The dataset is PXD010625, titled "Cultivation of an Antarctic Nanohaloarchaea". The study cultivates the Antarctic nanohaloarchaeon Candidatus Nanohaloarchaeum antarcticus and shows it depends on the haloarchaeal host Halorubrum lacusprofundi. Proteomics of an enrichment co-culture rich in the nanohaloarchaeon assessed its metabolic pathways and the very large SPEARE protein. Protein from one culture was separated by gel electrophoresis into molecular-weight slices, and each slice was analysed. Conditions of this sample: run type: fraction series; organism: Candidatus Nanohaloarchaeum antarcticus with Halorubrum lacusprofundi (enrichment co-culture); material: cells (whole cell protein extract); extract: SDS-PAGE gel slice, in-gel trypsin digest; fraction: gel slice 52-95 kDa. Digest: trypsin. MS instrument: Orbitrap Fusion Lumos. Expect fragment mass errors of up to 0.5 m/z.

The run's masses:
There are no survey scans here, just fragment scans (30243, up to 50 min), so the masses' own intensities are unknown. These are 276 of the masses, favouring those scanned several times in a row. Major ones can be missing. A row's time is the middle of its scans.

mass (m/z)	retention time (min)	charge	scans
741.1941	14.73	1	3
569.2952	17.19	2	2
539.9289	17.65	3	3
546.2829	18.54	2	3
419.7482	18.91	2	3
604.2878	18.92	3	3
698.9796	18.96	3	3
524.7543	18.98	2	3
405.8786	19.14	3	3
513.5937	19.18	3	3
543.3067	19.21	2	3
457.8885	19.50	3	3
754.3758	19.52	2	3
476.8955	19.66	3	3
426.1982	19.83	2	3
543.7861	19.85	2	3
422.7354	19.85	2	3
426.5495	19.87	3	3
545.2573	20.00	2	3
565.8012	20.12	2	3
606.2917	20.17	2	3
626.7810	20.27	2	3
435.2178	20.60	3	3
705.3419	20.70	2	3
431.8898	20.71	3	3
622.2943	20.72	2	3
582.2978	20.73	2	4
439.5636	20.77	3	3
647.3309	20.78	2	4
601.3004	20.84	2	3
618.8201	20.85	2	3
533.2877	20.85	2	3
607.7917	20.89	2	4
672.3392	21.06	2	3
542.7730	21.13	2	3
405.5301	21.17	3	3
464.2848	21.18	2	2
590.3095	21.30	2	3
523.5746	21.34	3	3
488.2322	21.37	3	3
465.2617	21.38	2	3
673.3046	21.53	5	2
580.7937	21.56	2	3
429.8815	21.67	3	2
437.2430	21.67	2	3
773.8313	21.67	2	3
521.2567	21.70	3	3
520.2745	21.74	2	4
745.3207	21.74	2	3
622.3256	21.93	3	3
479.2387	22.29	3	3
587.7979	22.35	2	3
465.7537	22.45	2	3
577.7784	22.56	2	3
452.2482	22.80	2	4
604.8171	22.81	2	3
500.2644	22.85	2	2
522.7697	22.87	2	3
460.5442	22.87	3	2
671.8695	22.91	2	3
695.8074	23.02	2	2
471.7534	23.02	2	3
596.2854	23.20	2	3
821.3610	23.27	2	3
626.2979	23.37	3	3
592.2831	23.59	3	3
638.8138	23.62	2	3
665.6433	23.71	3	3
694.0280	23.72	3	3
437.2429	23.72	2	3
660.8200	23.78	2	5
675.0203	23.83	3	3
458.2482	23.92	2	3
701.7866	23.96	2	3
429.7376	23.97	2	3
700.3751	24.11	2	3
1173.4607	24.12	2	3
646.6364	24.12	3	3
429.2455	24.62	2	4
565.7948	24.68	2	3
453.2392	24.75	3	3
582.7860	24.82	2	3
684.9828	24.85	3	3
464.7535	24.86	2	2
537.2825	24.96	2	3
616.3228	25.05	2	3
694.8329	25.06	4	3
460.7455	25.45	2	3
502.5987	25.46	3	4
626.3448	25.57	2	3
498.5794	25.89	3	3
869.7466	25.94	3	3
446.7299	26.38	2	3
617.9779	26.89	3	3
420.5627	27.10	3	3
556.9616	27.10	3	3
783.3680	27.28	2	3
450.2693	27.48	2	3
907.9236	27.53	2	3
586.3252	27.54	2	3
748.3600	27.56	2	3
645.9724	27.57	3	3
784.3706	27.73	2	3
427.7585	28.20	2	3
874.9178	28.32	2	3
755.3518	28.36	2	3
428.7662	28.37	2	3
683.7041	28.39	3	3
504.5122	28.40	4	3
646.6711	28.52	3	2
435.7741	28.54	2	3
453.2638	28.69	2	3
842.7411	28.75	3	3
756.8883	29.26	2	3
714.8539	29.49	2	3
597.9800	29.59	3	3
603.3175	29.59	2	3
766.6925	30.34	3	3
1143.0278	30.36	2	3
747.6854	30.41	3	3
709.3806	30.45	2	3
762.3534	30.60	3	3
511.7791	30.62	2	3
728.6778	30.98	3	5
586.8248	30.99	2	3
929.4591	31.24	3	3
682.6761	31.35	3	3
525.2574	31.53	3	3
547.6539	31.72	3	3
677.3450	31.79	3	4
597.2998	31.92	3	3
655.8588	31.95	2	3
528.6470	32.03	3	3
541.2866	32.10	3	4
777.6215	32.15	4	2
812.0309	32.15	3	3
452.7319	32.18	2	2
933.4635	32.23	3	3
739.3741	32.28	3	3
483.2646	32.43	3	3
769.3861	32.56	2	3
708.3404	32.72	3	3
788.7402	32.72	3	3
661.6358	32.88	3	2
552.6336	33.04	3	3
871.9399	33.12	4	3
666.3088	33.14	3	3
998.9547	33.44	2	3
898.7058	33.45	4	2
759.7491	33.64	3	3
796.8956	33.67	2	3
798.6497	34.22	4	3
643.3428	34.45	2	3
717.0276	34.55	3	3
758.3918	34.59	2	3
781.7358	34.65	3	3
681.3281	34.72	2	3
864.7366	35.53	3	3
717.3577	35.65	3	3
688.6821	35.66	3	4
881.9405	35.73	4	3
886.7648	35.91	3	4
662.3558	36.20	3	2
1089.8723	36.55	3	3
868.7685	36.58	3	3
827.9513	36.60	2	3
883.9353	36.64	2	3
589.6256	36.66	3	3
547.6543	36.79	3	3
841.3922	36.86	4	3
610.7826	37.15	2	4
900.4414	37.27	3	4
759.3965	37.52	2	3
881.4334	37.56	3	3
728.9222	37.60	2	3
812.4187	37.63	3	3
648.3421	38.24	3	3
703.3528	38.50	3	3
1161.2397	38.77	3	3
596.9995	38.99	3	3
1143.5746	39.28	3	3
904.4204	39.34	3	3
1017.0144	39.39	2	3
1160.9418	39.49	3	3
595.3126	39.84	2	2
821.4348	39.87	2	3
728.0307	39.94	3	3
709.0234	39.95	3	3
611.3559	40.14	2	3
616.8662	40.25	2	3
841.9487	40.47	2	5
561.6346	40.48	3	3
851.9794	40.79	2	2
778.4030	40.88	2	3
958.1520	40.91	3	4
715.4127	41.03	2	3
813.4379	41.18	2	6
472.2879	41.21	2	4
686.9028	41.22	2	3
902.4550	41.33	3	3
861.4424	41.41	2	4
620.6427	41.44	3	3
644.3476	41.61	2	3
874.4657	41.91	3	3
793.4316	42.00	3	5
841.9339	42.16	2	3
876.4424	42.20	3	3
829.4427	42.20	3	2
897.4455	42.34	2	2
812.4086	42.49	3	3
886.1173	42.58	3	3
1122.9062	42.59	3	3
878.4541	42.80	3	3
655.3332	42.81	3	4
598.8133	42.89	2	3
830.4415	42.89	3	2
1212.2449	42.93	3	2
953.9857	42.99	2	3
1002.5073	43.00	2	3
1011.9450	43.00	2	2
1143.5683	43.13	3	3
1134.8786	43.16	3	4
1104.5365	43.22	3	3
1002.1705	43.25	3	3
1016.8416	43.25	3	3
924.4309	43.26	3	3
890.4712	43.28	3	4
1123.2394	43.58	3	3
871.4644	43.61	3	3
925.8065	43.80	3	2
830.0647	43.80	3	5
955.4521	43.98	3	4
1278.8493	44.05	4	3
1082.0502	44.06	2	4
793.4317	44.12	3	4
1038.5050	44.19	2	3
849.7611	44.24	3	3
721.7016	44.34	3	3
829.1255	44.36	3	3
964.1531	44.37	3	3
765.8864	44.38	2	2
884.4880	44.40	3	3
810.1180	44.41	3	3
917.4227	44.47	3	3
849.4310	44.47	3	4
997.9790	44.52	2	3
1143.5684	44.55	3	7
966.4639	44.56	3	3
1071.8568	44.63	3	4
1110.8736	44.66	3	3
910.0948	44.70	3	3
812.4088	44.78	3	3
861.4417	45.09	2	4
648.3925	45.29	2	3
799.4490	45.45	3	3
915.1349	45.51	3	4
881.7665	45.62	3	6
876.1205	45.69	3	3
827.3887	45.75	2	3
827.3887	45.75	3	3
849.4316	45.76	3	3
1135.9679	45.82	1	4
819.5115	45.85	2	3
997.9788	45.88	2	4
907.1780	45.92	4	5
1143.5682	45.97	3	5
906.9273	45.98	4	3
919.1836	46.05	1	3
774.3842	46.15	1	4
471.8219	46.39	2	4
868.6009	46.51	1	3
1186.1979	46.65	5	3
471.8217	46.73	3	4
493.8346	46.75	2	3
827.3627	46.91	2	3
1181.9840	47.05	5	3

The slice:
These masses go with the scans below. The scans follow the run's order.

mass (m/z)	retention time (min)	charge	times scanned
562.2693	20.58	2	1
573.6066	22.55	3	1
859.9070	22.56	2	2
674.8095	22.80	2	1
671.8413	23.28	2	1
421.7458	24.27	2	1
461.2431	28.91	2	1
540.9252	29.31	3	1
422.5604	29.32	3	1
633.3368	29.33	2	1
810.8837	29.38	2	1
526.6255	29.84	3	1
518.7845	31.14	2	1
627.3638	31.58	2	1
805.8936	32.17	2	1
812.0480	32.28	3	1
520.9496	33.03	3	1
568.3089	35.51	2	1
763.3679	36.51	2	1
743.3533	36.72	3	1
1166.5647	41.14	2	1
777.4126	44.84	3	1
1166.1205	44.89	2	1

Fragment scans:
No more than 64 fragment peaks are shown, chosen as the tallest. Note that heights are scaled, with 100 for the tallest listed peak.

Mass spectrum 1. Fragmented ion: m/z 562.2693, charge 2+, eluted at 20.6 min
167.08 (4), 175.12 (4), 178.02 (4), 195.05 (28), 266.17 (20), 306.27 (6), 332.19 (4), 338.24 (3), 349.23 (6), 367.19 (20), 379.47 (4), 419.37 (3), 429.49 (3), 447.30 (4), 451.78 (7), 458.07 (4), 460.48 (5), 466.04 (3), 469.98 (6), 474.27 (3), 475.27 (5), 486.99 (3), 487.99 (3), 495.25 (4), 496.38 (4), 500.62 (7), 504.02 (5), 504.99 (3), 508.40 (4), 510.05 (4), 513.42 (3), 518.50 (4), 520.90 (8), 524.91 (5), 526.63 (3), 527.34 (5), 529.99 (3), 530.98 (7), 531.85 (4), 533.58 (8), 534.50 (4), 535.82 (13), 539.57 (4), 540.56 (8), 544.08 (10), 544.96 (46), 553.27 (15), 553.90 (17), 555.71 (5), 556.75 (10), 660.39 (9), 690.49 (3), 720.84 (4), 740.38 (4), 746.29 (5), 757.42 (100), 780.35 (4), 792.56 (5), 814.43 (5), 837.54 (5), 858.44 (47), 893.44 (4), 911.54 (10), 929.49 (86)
Likeliest peptide: GHATPPQEMR (prob. 99%)
Fragment annotation: y1+ 175.12 | y2+ 306.27 | y5+ 660.39 | y6+ 757.42 | y7+ 858.44 | y8+ 929.49 | b2+ 195.05 | b3+ 266.17 | b4+ 367.19 | y6-NH3+ 740.38 | y8-H2O+ 911.54 | b4-H2O+ 349.23 | a2+ 167.08 | prec-H2O++ 553.27

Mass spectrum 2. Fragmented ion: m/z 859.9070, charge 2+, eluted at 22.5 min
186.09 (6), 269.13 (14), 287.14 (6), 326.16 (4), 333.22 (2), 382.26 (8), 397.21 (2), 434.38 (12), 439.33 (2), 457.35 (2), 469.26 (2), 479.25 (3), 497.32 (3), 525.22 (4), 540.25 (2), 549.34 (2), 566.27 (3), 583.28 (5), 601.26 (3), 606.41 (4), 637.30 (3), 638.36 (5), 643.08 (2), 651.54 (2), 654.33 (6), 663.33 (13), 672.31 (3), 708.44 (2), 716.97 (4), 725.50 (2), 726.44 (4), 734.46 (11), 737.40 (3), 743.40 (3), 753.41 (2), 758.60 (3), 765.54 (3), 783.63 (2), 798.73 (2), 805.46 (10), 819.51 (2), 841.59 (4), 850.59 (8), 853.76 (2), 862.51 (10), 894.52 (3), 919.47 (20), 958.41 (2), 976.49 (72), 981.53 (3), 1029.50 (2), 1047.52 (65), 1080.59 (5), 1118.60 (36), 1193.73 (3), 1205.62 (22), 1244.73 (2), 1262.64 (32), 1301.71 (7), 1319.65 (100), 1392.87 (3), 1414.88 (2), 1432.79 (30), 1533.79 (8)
Likeliest peptide: NATLGGSAAGGGAAGGDTASR (prob. 99%)
Fragment annotation: y3+ 333.22 | y4+ 434.38 | y5+ 549.34 | y6+ 606.41 | y7+ 663.33 | y8+ 734.46 | y9+ 805.46 | y10+ 862.51 | y11+ 919.47 | y12+ 976.49 | y13+ 1047.52 | y14+ 1118.60 | y15+ 1205.62 | y16+ 1262.64 | y17+ 1319.65 | y18+ 1432.79 | y18++ 716.97 | y19+ 1533.79 | b2+ 186.09 | b3+ 287.14 | b5+ 457.35 | b7+ 601.26 | b8+ 672.31 | b9+ 743.40 | y12-H2O+ 958.41 | y13-H2O+ 1029.50 | y16-H2O+ 1244.73 | y17-H2O+ 1301.71 | y18-H2O+ 1414.88 | b3-H2O+ 269.13 | b4-H2O+ 382.26 | b5-H2O+ 439.33 | b6-NH3+ 497.32 | b7-H2O+ 583.28 | b8-H2O+ 654.33 | b9-H2O+ 725.50 | b9-NH3+ 726.44

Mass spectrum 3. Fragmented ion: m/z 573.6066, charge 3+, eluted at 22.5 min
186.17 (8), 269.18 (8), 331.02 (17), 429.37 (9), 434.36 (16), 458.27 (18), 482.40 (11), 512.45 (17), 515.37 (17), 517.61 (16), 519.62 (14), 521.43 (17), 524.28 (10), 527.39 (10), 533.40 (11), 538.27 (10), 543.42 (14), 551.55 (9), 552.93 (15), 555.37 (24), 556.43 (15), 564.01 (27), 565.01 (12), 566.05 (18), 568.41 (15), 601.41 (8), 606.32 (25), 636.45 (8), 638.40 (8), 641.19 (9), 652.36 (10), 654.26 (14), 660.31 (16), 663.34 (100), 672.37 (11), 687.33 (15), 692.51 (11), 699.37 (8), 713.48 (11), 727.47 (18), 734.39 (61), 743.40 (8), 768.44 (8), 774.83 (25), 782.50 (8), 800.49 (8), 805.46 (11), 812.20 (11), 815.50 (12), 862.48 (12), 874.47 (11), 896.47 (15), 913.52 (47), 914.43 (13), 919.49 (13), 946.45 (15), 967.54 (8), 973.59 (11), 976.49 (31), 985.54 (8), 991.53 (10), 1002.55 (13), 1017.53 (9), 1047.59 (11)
The same neutral mass as scan 2, in a different charge state and at about the same time. Shared peaks include that scan's y6+, y7+, y8+, y9+, y10+, y11+, y12+ and y13+.
Likeliest peptide: NATLGGSAAGGGAAGGDTASR (prob. 99%)
Fragment annotation: y4+ 434.36 | y6+ 606.32 | y7+ 663.34 | y8+ 734.39 | y9+ 805.46 | y10+ 862.48 | y11+ 919.49 | y12+ 976.49 | y13+ 1047.59 | y13++ 524.28 | y17++ 660.31 | b2+ 186.17 | b7+ 601.41 | b8+ 672.37 | b9+ 743.40 | b10+ 800.49 | b11++ 429.37 | b13+ 985.54 | b3-H2O+ 269.18 | b10-H2O+ 782.50 | b12-H2O+ 896.47 | b13-H2O+ 967.54

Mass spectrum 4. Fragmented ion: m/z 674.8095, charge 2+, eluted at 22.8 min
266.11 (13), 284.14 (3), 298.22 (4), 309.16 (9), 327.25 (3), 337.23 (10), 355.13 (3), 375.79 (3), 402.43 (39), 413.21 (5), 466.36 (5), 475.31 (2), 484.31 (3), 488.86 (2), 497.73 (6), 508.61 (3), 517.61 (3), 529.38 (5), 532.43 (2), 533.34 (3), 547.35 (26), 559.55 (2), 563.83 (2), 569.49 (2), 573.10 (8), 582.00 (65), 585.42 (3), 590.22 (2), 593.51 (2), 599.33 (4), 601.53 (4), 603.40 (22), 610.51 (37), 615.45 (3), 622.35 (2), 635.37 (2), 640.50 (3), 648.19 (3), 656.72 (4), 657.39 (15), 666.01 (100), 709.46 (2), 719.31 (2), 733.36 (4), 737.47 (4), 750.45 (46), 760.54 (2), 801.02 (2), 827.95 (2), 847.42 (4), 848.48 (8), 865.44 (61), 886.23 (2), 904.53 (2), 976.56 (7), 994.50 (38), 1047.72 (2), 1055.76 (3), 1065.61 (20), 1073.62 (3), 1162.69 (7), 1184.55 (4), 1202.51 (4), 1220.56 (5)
Likeliest peptide: EGPAEDFGNREK (prob. 99%)
Fragment annotation: y5+ 603.40 | y6+ 750.45 | y6++ 375.79 | y7+ 865.44 | y8+ 994.50 | y9+ 1065.61 | y9++ 533.34 | y10+ 1162.69 | y10++ 582.00 | y11++ 610.51 | b3+ 284.14 | b4+ 355.13 | b5+ 484.31 | b6+ 599.33 | b10+ 1073.62 | y4-NH3+ 529.38 | y5-H2O+ 585.42 | y6-NH3+ 733.36 | y7-H2O+ 847.42 | y7-NH3+ 848.48 | y8-H2O+ 976.56 | y10-H2O++ 573.10 | b3-H2O+ 266.11 | b4-H2O+ 337.23 | b5-H2O+ 466.36 | b11-H2O+ 1184.55 | a4+ 327.25 | prec-H2O++ 666.01

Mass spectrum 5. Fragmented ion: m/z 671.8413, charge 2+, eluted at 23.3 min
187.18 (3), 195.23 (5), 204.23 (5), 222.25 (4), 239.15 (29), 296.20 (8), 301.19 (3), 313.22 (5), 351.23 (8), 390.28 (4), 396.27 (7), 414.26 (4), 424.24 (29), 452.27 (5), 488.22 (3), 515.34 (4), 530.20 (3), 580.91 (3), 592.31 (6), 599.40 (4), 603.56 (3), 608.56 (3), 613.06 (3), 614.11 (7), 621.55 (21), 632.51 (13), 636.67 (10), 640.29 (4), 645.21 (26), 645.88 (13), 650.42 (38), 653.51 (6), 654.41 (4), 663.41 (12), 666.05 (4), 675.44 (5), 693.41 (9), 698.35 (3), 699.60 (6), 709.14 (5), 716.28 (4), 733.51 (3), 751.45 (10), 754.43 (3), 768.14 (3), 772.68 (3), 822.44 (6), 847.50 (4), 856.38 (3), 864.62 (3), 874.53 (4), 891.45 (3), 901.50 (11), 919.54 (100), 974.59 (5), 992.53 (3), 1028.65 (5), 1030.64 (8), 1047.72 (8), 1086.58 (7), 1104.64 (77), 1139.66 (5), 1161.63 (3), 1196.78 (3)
Likeliest peptide: THGQPATPTTFGK (prob. 99%)
Fragment annotation: y2+ 204.23 | y3+ 351.23 | y4+ 452.27 | y6+ 650.42 | y7+ 751.45 | y8+ 822.44 | y9+ 919.54 | y10+ 1047.72 | y11+ 1104.64 | y12++ 621.55 | b2+ 239.15 | b3+ 296.20 | b4+ 424.24 | b6+ 592.31 | b7+ 693.41 | b9+ 891.45 | b10+ 992.53 | b11+ 1139.66 | y2-NH3+ 187.18 | y7-H2O+ 733.51 | y9-H2O+ 901.50 | y10-NH3+ 1030.64 | y11-H2O+ 1086.58 | b7-H2O+ 675.44 | b9-NH3+ 874.53 | b10-H2O+ 974.59 | a4+ 396.27

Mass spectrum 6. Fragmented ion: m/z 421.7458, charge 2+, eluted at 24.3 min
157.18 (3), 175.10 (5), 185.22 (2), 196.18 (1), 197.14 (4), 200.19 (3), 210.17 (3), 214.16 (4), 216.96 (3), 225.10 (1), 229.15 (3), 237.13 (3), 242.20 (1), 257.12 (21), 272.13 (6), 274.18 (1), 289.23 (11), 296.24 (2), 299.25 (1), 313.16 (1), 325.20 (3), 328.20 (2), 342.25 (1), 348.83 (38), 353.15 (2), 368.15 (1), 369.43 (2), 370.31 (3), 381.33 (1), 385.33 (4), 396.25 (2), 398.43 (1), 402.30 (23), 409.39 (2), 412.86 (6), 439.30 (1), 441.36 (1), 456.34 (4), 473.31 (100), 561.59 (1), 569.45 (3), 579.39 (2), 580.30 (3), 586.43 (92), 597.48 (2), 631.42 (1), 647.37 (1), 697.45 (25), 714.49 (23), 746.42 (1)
Likeliest peptide: GAQIAINR (prob. 99%)
Fragment annotation: y1+ 175.10 | y2+ 289.23 | y3+ 402.30 | y4+ 473.31 | y4++ 237.13 | y5+ 586.43 | y6+ 714.49 | b3+ 257.12 | b4+ 370.31 | y1-H2O+ 157.18 | y2-NH3+ 272.13 | y3-NH3+ 385.33 | y4-NH3+ 456.34 | y5-NH3+ 569.45 | y6-NH3+ 697.45 | a3+ 229.15 | prec-H2O++ 412.86

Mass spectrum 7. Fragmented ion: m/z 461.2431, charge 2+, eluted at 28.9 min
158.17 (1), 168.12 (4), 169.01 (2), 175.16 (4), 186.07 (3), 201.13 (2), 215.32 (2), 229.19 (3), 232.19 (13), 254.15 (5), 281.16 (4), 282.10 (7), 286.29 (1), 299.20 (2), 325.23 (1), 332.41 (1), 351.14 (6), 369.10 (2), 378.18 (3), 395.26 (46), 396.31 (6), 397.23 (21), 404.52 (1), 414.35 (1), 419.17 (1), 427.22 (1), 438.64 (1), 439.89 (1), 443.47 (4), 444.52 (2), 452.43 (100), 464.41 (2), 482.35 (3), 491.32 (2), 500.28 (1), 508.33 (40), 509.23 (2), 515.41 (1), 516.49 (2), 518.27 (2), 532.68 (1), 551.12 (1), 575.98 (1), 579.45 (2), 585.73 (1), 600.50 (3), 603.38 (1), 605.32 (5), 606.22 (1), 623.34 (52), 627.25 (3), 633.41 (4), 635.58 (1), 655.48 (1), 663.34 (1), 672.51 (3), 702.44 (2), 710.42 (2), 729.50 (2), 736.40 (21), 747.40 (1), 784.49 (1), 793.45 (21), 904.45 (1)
Likeliest peptide: QGLDLYGR (prob. 99%)
Fragment annotation: y1+ 175.16 | y2+ 232.19 | y3+ 395.26 | y4+ 508.33 | y5+ 623.34 | y6+ 736.40 | y7+ 793.45 | b2+ 186.07 | b3+ 299.20 | y3-NH3+ 378.18 | y5-H2O+ 605.32 | b2-H2O+ 168.12 | b3-H2O+ 281.16 | b3-NH3+ 282.10 | b6-H2O+ 672.51 | b4-NH3+ or y7++ 397.23 | prec-H2O++ 452.43 | y5-H2O+ iso1 606.22

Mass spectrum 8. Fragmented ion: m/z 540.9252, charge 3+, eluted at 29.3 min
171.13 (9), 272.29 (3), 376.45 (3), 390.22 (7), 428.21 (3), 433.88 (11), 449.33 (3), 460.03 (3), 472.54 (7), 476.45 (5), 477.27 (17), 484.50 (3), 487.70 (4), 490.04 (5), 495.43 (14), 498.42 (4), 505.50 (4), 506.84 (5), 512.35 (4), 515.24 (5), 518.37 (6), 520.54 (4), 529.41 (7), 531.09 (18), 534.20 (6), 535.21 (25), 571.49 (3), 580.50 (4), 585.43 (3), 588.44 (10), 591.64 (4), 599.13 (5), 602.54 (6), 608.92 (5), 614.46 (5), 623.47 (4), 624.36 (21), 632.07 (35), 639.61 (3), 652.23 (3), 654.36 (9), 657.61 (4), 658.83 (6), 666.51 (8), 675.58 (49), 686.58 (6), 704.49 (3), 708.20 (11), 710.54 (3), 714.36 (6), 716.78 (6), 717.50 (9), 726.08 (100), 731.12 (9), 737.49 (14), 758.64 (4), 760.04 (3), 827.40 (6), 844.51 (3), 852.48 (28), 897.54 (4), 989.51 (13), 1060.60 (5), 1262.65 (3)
Likeliest peptide: GLTSSDAHDLFSGTGR (prob. 99%)
Fragment annotation: y4+ 390.22 | y5+ 477.27 | y6+ 624.36 | y7+ 737.49 | y8+ 852.48 | y9+ 989.51 | y9++ 495.43 | y10+ 1060.60 | y10++ 531.09 | y11++ 588.44 | y12+ 1262.65 | y12++ 632.07 | y13++ 675.58 | y14++ 726.08 | b2+ 171.13 | b3+ 272.29 | b5-H2O+ 428.21 | b9-H2O++ 433.88 | prec-H2O+++ 535.21

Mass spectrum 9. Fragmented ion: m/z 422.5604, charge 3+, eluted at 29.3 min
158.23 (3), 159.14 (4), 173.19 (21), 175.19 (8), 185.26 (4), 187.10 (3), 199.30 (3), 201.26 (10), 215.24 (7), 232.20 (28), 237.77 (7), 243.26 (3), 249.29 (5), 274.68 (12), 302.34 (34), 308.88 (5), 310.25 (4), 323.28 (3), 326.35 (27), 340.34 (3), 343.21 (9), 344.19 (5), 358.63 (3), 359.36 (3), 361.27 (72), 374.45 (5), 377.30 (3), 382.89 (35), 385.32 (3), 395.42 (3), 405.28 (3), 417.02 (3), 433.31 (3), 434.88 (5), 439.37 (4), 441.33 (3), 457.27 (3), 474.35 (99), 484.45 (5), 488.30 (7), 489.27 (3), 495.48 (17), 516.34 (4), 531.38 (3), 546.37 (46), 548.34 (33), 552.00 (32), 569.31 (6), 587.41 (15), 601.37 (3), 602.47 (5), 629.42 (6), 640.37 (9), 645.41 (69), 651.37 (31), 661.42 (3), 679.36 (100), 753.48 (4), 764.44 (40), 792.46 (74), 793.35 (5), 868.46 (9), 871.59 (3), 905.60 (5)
Likeliest peptide: YLRDMIIEGR (prob. 99%)
Fragment annotation: y1+ 175.19 | y2+ 232.20 | y3+ 361.27 | y4+ 474.35 | y5+ 587.41 | y8++ 495.48 | y9++ 552.00 | b3+ 433.31 | b4+ 548.34 | b4++ 274.68 | b5+ 679.36 | b5++ 340.34 | b6+ 792.46 | b7+ 905.60 | b9++ 546.37 | y3-H2O+ 343.21 | y4-NH3+ 457.27 | a2+ 249.29 | a3+ 405.28 | b6+ iso1 793.35

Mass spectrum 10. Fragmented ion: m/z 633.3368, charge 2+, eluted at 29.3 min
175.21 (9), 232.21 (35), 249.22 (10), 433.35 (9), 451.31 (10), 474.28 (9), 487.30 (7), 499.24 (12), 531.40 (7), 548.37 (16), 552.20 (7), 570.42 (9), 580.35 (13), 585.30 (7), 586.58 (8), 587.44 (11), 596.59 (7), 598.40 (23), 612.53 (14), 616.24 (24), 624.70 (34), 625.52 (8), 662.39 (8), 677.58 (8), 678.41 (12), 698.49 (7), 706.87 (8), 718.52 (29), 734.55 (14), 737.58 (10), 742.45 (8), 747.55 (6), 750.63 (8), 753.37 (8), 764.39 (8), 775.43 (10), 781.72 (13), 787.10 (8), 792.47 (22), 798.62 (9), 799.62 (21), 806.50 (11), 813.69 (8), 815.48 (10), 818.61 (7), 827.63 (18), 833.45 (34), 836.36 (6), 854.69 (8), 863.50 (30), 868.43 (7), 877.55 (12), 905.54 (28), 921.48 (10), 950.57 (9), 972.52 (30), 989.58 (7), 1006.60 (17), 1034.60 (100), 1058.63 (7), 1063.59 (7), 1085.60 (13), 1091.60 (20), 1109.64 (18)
The same neutral mass as scan 9, in a different charge state and at about the same time. The peaks in common include that scan's b3+, b4+, b6+, b7+, y1+, y2+, y4+ and y5+.
Likeliest peptide: YLRDMIIEGR (prob. 99%)
Fragment annotation: y1+ 175.21 | y2+ 232.21 | y4+ 474.28 | y5+ 587.44 | y6+ 718.52 | y7+ 833.45 | y8+ 989.58 | b3+ 433.35 | b4+ 548.37 | b6+ 792.47 | b7+ 905.54 | b8+ 1034.60 | b9+ 1091.60 | y5-NH3+ 570.42 | y7-H2O+ 815.48 | y8-NH3+ 972.52 | y9-NH3+ 1085.60 | b4-NH3+ 531.40 | b5-NH3+ 662.39 | b6-NH3+ 775.43 | a2+ 249.22 | a7+ 877.55 | a8+ 1006.60 | a9+ 1063.59 | prec-H2O++ 624.70

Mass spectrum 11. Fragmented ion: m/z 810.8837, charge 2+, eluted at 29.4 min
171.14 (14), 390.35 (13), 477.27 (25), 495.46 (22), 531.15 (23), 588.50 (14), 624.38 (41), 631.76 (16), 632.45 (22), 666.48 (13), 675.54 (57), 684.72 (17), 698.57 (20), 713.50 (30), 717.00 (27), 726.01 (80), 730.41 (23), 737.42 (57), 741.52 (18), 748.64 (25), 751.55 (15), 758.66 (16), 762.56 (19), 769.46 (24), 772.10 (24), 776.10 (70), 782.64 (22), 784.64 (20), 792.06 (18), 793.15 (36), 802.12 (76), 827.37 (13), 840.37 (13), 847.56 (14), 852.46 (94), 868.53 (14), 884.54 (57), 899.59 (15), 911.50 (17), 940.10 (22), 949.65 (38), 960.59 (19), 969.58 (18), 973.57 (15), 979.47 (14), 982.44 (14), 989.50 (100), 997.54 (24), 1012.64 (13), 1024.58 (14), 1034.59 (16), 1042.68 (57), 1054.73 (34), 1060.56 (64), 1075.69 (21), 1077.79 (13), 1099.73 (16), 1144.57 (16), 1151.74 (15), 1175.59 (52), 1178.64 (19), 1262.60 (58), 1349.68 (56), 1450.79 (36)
Same neutral mass as scan 8, at another charge and at about the same time. Shared peaks include scan 8's y9+, y9++, y10+, y11++, y12+, y12++, y13++ and y14++.
Likeliest peptide: GLTSSDAHDLFSGTGR (prob. 99%)
Fragment annotation: y4+ 390.35 | y5+ 477.27 | y6+ 624.38 | y7+ 737.42 | y8+ 852.46 | y9+ 989.50 | y9++ 495.46 | y10+ 1060.56 | y11+ 1175.59 | y11++ 588.50 | y12+ 1262.60 | y12++ 631.76 | y13+ 1349.68 | y13++ 675.54 | y14+ 1450.79 | y14++ 726.01 | y15++ 782.64 | b2+ 171.14 | b7+ 632.45 | b8+ 769.46 | b9+ 884.54 | b10+ 997.54 | b11+ 1144.57 | y13-H2O++ 666.48 | y14-H2O++ 717.00 | b10-H2O+ 979.47 | prec-H2O++ 802.12

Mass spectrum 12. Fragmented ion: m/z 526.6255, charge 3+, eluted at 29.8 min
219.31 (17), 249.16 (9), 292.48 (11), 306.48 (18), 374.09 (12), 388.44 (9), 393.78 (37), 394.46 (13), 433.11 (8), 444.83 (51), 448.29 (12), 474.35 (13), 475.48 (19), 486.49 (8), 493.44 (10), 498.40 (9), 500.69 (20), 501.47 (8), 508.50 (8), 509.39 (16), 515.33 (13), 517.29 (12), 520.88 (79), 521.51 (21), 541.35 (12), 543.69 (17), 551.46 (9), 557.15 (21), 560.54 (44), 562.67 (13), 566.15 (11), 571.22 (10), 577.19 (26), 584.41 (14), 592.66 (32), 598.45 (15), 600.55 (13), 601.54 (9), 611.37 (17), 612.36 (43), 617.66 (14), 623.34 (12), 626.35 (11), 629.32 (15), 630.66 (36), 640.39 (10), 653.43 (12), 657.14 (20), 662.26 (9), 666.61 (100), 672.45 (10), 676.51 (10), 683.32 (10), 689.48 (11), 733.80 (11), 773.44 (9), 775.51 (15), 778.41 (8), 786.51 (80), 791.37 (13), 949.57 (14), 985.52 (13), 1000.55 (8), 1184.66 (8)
Likeliest peptide: QHLLHYPQLAMVK (prob. 99%)
Fragment annotation: y4+ 448.29 | y6+ 689.48 | y7+ 786.51 | y7++ 393.78 | y8+ 949.57 | y8++ 475.48 | y9++ 543.69 | y10++ 600.55 | y11++ 657.14 | b5+ 629.32 | b8++ 509.39 | b9++ 566.15 | b11++ 666.61 | b2-NH3+ 249.16 | b4-H2O+ 474.35 | b5-H2O+ 611.37 | b5-NH3+ 612.36 | b8-NH3+ 1000.55 | b10-NH3+ 1184.66 | b11+++ or b7++ 444.83 | prec-H2O+++ 520.88

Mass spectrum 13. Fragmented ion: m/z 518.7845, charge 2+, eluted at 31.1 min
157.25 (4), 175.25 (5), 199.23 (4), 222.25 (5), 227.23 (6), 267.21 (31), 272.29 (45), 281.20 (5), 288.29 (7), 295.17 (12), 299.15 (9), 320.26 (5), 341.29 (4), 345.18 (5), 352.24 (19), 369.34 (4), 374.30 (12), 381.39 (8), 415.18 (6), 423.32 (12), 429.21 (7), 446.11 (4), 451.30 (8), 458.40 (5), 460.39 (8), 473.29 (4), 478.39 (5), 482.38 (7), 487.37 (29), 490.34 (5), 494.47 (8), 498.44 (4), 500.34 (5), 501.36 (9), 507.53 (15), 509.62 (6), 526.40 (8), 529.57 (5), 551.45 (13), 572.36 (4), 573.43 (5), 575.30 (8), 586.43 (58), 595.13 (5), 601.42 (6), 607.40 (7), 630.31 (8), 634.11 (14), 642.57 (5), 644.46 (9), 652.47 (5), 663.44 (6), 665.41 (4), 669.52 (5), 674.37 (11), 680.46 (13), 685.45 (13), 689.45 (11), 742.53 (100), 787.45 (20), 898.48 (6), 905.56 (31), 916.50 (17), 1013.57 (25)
Likeliest peptide: MYGVVLAAGR (prob. 99%)
Fragment annotation: y1+ 175.25 | y4+ 374.30 | y5+ 487.37 | y6+ 586.43 | y7+ 685.45 | y8+ 742.53 | y9+ 905.56 | b2+ 295.17 | b3+ 352.24 | b4+ 451.30 | b6+ 663.44 | y1-H2O+ 157.25 | b8-H2O+ 787.45 | a2+ 267.21 | a4+ 423.32

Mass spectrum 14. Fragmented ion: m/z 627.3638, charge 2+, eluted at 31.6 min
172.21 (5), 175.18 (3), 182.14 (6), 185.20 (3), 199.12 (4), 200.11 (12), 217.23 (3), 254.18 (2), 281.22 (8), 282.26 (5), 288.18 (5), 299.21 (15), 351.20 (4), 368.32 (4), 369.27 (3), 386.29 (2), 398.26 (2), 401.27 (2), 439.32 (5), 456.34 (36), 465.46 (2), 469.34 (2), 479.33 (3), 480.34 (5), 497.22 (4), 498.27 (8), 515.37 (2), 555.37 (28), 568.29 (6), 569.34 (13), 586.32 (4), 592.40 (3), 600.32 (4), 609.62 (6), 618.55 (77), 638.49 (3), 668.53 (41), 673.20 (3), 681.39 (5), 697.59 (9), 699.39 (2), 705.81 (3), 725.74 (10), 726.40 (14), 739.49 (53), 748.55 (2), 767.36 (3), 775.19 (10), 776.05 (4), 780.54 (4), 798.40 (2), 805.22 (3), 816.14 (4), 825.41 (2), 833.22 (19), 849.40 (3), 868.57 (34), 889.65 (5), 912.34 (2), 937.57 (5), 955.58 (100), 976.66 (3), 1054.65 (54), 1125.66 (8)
Likeliest peptide: QAVSEAIVPAIR (prob. 99%)
Fragment annotation: y1+ 175.18 | y2+ 288.18 | y4+ 456.34 | y5+ 555.37 | y6+ 668.53 | y7+ 739.49 | y8+ 868.57 | y9+ 955.58 | y10+ 1054.65 | y11+ 1125.66 | b2+ 200.11 | b3+ 299.21 | b4+ 386.29 | b5+ 515.37 | b6+ 586.32 | b7+ 699.39 | b8+ 798.40 | y4-NH3+ 439.32 | y9-H2O+ 937.57 | b2-H2O+ 182.14 | b3-H2O+ 281.22 | b4-H2O+ 368.32 | b5-H2O+ 497.22 | b5-NH3+ 498.27 | b6-H2O+ 568.29 | b6-NH3+ 569.34 | b7-H2O+ 681.39 | b8-H2O+ 780.54 | a2+ 172.21 | prec-H2O++ 618.55

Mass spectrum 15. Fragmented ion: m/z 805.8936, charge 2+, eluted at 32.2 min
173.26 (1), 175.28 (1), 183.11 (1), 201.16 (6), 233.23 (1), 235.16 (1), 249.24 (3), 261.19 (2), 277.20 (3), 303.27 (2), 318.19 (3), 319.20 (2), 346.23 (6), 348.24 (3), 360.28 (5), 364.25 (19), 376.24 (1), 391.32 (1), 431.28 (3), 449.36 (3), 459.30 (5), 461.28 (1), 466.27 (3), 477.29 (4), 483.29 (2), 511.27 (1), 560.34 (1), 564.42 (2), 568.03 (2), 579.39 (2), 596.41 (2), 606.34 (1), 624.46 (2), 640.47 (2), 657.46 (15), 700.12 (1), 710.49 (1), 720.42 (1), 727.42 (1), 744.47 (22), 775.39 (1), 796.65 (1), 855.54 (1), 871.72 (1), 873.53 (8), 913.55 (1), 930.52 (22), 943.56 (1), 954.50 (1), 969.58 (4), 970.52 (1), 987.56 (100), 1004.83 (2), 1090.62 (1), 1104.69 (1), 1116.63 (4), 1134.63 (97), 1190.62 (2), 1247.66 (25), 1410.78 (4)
Likeliest peptide: EAYLFGGESPTVGQR (prob. 99%)
Fragment annotation: y2+ 303.27 | y3+ 360.28 | y5+ 560.34 | y6+ 657.46 | y7+ 744.47 | y8+ 873.53 | y9+ 930.52 | y10+ 987.56 | y11+ 1134.63 | y11++ 568.03 | y12+ 1247.66 | y13+ 1410.78 | b2+ 201.16 | b3+ 364.25 | b4+ 477.29 | b9+ 954.50 | y10-H2O+ 969.58 | y11-H2O+ 1116.63 | b3-H2O+ 346.23 | a4+ 449.36 | a5+ 596.41

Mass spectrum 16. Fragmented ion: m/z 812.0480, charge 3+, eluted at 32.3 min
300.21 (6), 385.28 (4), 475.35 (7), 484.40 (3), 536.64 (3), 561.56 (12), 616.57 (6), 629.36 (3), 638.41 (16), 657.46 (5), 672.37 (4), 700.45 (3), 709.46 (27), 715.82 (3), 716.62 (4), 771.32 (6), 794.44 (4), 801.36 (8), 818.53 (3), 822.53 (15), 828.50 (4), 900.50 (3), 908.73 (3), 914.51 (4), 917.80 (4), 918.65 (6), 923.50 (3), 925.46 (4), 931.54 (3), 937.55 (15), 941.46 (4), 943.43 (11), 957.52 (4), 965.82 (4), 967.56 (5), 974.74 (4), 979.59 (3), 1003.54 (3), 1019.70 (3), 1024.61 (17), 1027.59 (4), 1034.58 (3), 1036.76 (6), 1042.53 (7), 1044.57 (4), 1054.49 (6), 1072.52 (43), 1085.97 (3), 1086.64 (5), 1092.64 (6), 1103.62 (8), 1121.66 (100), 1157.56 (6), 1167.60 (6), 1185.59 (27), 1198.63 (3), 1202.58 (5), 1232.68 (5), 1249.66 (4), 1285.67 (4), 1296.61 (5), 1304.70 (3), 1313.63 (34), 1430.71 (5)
Likeliest peptide: DGVTFHNGDELQPSDIAYSVNR (prob. 99%)
Fragment annotation: y4+ 475.35 | y5+ 638.41 | y6+ 709.46 | y7+ 822.53 | y8+ 937.55 | y9+ 1024.61 | y10+ 1121.66 | y10++ 561.56 | y11+ 1249.66 | b8+ 828.50 | b9+ 943.43 | b10+ 1072.52 | b11+ 1185.59 | b12+ 1313.63 | y10-H2O+ 1103.62 | y11-NH3+ 1232.68 | b9-H2O+ 925.46 | b10-H2O+ 1054.49 | b11-H2O+ 1167.60 | b12-NH3+ 1296.61 | a6+ 629.36

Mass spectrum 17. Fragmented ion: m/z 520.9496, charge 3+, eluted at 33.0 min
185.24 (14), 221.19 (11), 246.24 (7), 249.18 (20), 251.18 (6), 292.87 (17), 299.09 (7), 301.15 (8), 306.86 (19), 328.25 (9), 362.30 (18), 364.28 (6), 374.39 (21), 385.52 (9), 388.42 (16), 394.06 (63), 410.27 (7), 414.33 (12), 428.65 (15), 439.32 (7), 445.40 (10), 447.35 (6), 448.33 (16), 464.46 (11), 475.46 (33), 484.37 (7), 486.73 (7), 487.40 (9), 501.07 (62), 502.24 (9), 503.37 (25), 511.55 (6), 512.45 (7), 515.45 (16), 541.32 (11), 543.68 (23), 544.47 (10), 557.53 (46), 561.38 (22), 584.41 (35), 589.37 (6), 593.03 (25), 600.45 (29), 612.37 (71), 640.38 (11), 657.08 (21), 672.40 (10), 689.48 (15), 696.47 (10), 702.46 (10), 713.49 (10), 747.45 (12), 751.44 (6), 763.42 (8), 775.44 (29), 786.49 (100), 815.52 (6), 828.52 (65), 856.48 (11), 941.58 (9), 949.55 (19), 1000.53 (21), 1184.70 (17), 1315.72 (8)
Relative to scan 12, this peptide measures about 17.03 Da lighter. Shared peaks include that scan's y6+, y7+, y7++, y8+, y8++, y9++, y10++ and y11++. Moved by the same mass, divided by the ion's charge: that scan's b5+ to 612.37, b8++ to 501.07, b9++ to 557.53.
Likeliest peptide: [Gln->pyro-Glu]-QHLLHYPQLAMVK (prob. 99%)
Fragment annotation: y2+ 246.24 | y4+ 448.33 | y5+ 561.38 | y6+ 689.48 | y7+ 786.49 | y7++ 394.06 | y8+ 949.55 | y8++ 475.46 | y9++ 543.68 | y10++ 600.45 | y11++ 657.08 | b2+ 249.18 | b3+ 362.30 | b5+ 612.37 | b5++ 306.86 | b6+ 775.44 | b6++ 388.42 | b8+ 1000.53 | b8++ 501.07 | b9++ 557.53 | b10+ 1184.70 | b10++ 593.03 | b11+ 1315.72 | b11+++ 439.32 | y6-NH3+ 672.40 | a2+ 221.19 | a4+ 447.35

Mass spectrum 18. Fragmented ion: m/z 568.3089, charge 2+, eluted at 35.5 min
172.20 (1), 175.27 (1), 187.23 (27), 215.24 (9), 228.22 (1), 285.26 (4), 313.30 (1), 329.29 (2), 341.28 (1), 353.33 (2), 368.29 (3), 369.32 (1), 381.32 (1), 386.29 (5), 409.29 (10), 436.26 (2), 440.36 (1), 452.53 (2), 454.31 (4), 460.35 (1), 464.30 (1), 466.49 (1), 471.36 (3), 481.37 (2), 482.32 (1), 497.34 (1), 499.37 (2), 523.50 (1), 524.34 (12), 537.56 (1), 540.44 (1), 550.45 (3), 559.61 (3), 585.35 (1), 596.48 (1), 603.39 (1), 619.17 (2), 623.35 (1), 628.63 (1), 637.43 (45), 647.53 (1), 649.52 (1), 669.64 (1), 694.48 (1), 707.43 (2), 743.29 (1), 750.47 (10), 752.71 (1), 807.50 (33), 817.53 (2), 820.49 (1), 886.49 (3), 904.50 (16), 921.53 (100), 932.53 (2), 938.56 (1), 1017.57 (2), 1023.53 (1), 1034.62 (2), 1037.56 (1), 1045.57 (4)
Likeliest peptide: TLNGIIDSFR (prob. 99%)
Fragment annotation: y3+ 409.29 | y4+ 524.34 | y5+ 637.43 | y6+ 750.47 | y7+ 807.50 | y8+ 921.53 | b2+ 215.24 | b4+ 386.29 | y8-NH3+ 904.50 | y8-H2O++ 452.53 | b4-H2O+ 368.29 | b5-H2O+ 481.37 | a2+ 187.23 | a5+ 471.36 | prec-H2O++ 559.61

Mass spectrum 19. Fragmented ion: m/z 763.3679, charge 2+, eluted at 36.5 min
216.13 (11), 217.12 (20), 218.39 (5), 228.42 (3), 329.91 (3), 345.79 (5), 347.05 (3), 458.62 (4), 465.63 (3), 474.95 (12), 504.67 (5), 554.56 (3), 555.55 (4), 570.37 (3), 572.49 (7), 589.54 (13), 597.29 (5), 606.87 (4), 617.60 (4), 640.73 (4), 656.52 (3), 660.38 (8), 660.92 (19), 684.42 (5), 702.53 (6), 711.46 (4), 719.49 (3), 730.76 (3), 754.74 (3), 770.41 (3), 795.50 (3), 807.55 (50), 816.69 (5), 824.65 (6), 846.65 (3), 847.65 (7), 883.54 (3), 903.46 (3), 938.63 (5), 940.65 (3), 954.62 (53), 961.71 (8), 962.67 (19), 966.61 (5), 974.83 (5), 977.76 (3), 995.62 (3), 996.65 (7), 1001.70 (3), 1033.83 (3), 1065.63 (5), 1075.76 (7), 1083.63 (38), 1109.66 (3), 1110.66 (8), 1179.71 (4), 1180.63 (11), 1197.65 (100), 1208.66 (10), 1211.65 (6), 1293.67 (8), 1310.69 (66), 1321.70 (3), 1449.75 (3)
Likeliest peptide: SQINEFFADELGR (prob. 99%)
Fragment annotation: y5+ 589.54 | y6+ 660.38 | y7+ 807.55 | y8+ 954.62 | y9+ 1083.63 | y10+ 1197.65 | y11+ 1310.69 | b2+ 216.13 | b6+ 719.49 | y9-H2O+ 1065.63 | y10-H2O+ 1179.71 | y10-NH3+ 1180.63 | y11-NH3+ 1293.67 | b6-NH3+ 702.53

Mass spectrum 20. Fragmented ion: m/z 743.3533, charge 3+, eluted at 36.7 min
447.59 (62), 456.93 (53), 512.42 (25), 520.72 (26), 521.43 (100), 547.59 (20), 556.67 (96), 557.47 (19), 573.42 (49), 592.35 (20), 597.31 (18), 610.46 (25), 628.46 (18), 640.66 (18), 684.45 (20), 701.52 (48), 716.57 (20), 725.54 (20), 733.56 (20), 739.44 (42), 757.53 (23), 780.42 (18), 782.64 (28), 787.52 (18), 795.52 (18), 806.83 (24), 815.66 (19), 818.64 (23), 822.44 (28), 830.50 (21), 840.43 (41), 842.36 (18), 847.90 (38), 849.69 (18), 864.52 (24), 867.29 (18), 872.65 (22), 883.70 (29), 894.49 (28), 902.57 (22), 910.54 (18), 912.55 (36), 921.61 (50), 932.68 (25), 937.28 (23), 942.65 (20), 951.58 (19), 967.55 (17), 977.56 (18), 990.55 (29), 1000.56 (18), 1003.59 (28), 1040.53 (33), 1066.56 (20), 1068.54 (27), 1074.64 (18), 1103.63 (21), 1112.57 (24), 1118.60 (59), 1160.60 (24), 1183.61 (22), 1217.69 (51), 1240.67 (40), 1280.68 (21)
Likeliest peptide: LGAVWSSC[Carbamidomethyl]SPDFGYQGVLER (prob. 90%)
Fragment annotation: y5+ 573.42 | y6+ 701.52 | y7+ 864.52 | y8+ 921.61 | y9+ 1068.54 | y10+ 1183.61 | y10++ 592.35 | y11+ 1280.68 | b11+ 1160.60 | b16-H2O++ 847.90 | y12++ or y6-NH3+ 684.45

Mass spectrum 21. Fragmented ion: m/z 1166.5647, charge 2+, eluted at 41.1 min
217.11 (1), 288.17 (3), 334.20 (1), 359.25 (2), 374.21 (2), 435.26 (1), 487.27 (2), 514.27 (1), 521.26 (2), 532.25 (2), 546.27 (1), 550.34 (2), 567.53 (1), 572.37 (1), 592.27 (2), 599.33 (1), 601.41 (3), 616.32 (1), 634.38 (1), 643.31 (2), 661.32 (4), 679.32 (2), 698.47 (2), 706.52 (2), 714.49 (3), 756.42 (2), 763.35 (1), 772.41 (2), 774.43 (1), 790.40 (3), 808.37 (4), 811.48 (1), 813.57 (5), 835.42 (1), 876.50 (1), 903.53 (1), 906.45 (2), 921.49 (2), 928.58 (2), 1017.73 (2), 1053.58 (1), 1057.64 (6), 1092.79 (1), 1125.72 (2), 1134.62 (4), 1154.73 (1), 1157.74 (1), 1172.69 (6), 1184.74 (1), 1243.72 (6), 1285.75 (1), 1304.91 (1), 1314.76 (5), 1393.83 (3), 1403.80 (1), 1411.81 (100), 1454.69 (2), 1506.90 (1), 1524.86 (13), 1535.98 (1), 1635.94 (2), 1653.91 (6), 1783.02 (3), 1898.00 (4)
Likeliest peptide: SEAFDEELPAADEDVILEAIR (prob. 99%)
Fragment annotation: y3+ 359.25 | y5+ 601.41 | y6+ 714.49 | y7+ 813.57 | y8+ 928.58 | y9+ 1057.64 | y10+ 1172.69 | y11+ 1243.72 | y12+ 1314.76 | y13+ 1411.81 | y14+ 1524.86 | y15+ 1653.91 | y16+ 1783.02 | y17+ 1898.00 | b7+ 808.37 | b8+ 921.49 | y13-H2O+ 1393.83 | b5-H2O+ 532.25 | b6-H2O+ 661.32 | b7-H2O+ 790.40

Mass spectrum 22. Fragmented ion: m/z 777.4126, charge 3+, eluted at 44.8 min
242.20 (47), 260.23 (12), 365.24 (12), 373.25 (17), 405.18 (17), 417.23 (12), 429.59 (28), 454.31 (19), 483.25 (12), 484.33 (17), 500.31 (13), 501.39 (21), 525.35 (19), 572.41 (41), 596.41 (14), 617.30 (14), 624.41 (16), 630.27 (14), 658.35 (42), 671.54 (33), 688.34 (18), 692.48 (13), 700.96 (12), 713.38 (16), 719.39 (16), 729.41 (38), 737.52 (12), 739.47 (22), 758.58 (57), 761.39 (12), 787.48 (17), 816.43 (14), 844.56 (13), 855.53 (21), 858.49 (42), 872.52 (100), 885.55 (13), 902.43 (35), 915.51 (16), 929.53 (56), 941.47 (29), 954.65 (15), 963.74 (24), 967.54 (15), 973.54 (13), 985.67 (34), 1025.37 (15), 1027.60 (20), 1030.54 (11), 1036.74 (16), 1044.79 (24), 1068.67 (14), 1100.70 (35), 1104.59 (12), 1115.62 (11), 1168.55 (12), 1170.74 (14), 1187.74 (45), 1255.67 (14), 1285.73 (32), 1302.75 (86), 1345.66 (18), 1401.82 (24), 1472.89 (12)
Likeliest peptide: IQYPGVAEAVDSDLNSVAQLLK (prob. 99%)
Fragment annotation: y2+ 260.23 | y3+ 373.25 | y4+ 501.39 | y5+ 572.41 | y6+ 671.54 | y7+ 758.58 | y8+ 872.52 | y9+ 985.67 | y10+ 1100.70 | y11+ 1187.74 | y12+ 1302.75 | y13+ 1401.82 | y14+ 1472.89 | y19++ 963.74 | b2+ 242.20 | b3+ 405.18 | b6+ 658.35 | b7+ 729.41 | b8+ 858.49 | b9+ 929.53 | b13+ 1345.66 | y8-NH3+ 855.53 | y11-NH3+ 1170.74 | y12-NH3+ 1285.73 | y13-H2O++ 692.48 | y19-H2O++ 954.65 | b4-H2O+ or y4-NH3+ 484.33

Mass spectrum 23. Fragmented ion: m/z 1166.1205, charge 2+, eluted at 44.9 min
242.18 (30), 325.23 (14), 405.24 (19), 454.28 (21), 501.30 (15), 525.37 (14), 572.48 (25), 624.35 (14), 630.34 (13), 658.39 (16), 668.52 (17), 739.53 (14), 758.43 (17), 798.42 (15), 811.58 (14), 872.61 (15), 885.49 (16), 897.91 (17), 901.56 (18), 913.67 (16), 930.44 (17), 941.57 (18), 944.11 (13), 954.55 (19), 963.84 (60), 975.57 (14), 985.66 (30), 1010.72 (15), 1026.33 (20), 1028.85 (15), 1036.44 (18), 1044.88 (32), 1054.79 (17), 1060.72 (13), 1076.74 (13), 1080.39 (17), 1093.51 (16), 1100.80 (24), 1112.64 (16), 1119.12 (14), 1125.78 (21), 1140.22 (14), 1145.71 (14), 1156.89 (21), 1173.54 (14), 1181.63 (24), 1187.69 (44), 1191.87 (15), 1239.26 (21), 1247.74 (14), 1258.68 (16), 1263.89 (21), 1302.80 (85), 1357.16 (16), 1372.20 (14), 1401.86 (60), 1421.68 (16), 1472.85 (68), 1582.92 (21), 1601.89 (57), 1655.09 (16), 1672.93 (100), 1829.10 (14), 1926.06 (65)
Likeliest peptide: IQYPGVAEAVDSDLNSVAQLLK at M+1 (prob. 99%)
Fragment annotation: y4+ 501.30 | y5+ 572.48 | y7+ 758.43 | y8+ 872.61 | y9+ 985.66 | y10+ 1100.80 | y11+ 1187.69 | y12+ 1302.80 | y13+ 1401.86 | y14+ 1472.85 | y15+ 1601.89 | y16+ 1672.93 | y18+ 1829.10 | y19+ 1926.06 | y19++ 963.84 | y20++ 1044.88 | b2+ 242.18 | b3+ 405.24 | b6+ 658.39 | y19-H2O++ 954.55 | b10-H2O+ 1010.72 | a6+ 630.34 | a9+ 901.56 | prec-H2O++ 1156.89

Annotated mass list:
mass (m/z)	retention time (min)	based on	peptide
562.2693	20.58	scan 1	GHATPPQEMR
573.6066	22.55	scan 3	NATLGGSAAGGGAAGGDTASR
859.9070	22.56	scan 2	NATLGGSAAGGGAAGGDTASR
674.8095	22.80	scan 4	EGPAEDFGNREK
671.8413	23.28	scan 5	THGQPATPTTFGK
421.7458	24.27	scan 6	GAQIAINR
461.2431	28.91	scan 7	QGLDLYGR
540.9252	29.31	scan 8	GLTSSDAHDLFSGTGR
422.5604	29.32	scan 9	YLRDMIIEGR
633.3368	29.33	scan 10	YLRDMIIEGR
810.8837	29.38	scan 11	GLTSSDAHDLFSGTGR
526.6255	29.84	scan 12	QHLLHYPQLAMVK
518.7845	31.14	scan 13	MYGVVLAAGR
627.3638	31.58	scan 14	QAVSEAIVPAIR
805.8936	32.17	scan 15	EAYLFGGESPTVGQR
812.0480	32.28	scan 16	DGVTFHNGDELQPSDIAYSVNR
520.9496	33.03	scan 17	[Gln->pyro-Glu]-QHLLHYPQLAMVK
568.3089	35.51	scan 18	TLNGIIDSFR
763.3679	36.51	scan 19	SQINEFFADELGR
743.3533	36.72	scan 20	LGAVWSSC[Carbamidomethyl]SPDFGYQGVLER
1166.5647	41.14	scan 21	SEAFDEELPAADEDVILEAIR
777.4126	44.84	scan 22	IQYPGVAEAVDSDLNSVAQLLK
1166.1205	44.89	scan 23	IQYPGVAEAVDSDLNSVAQLLK at M+1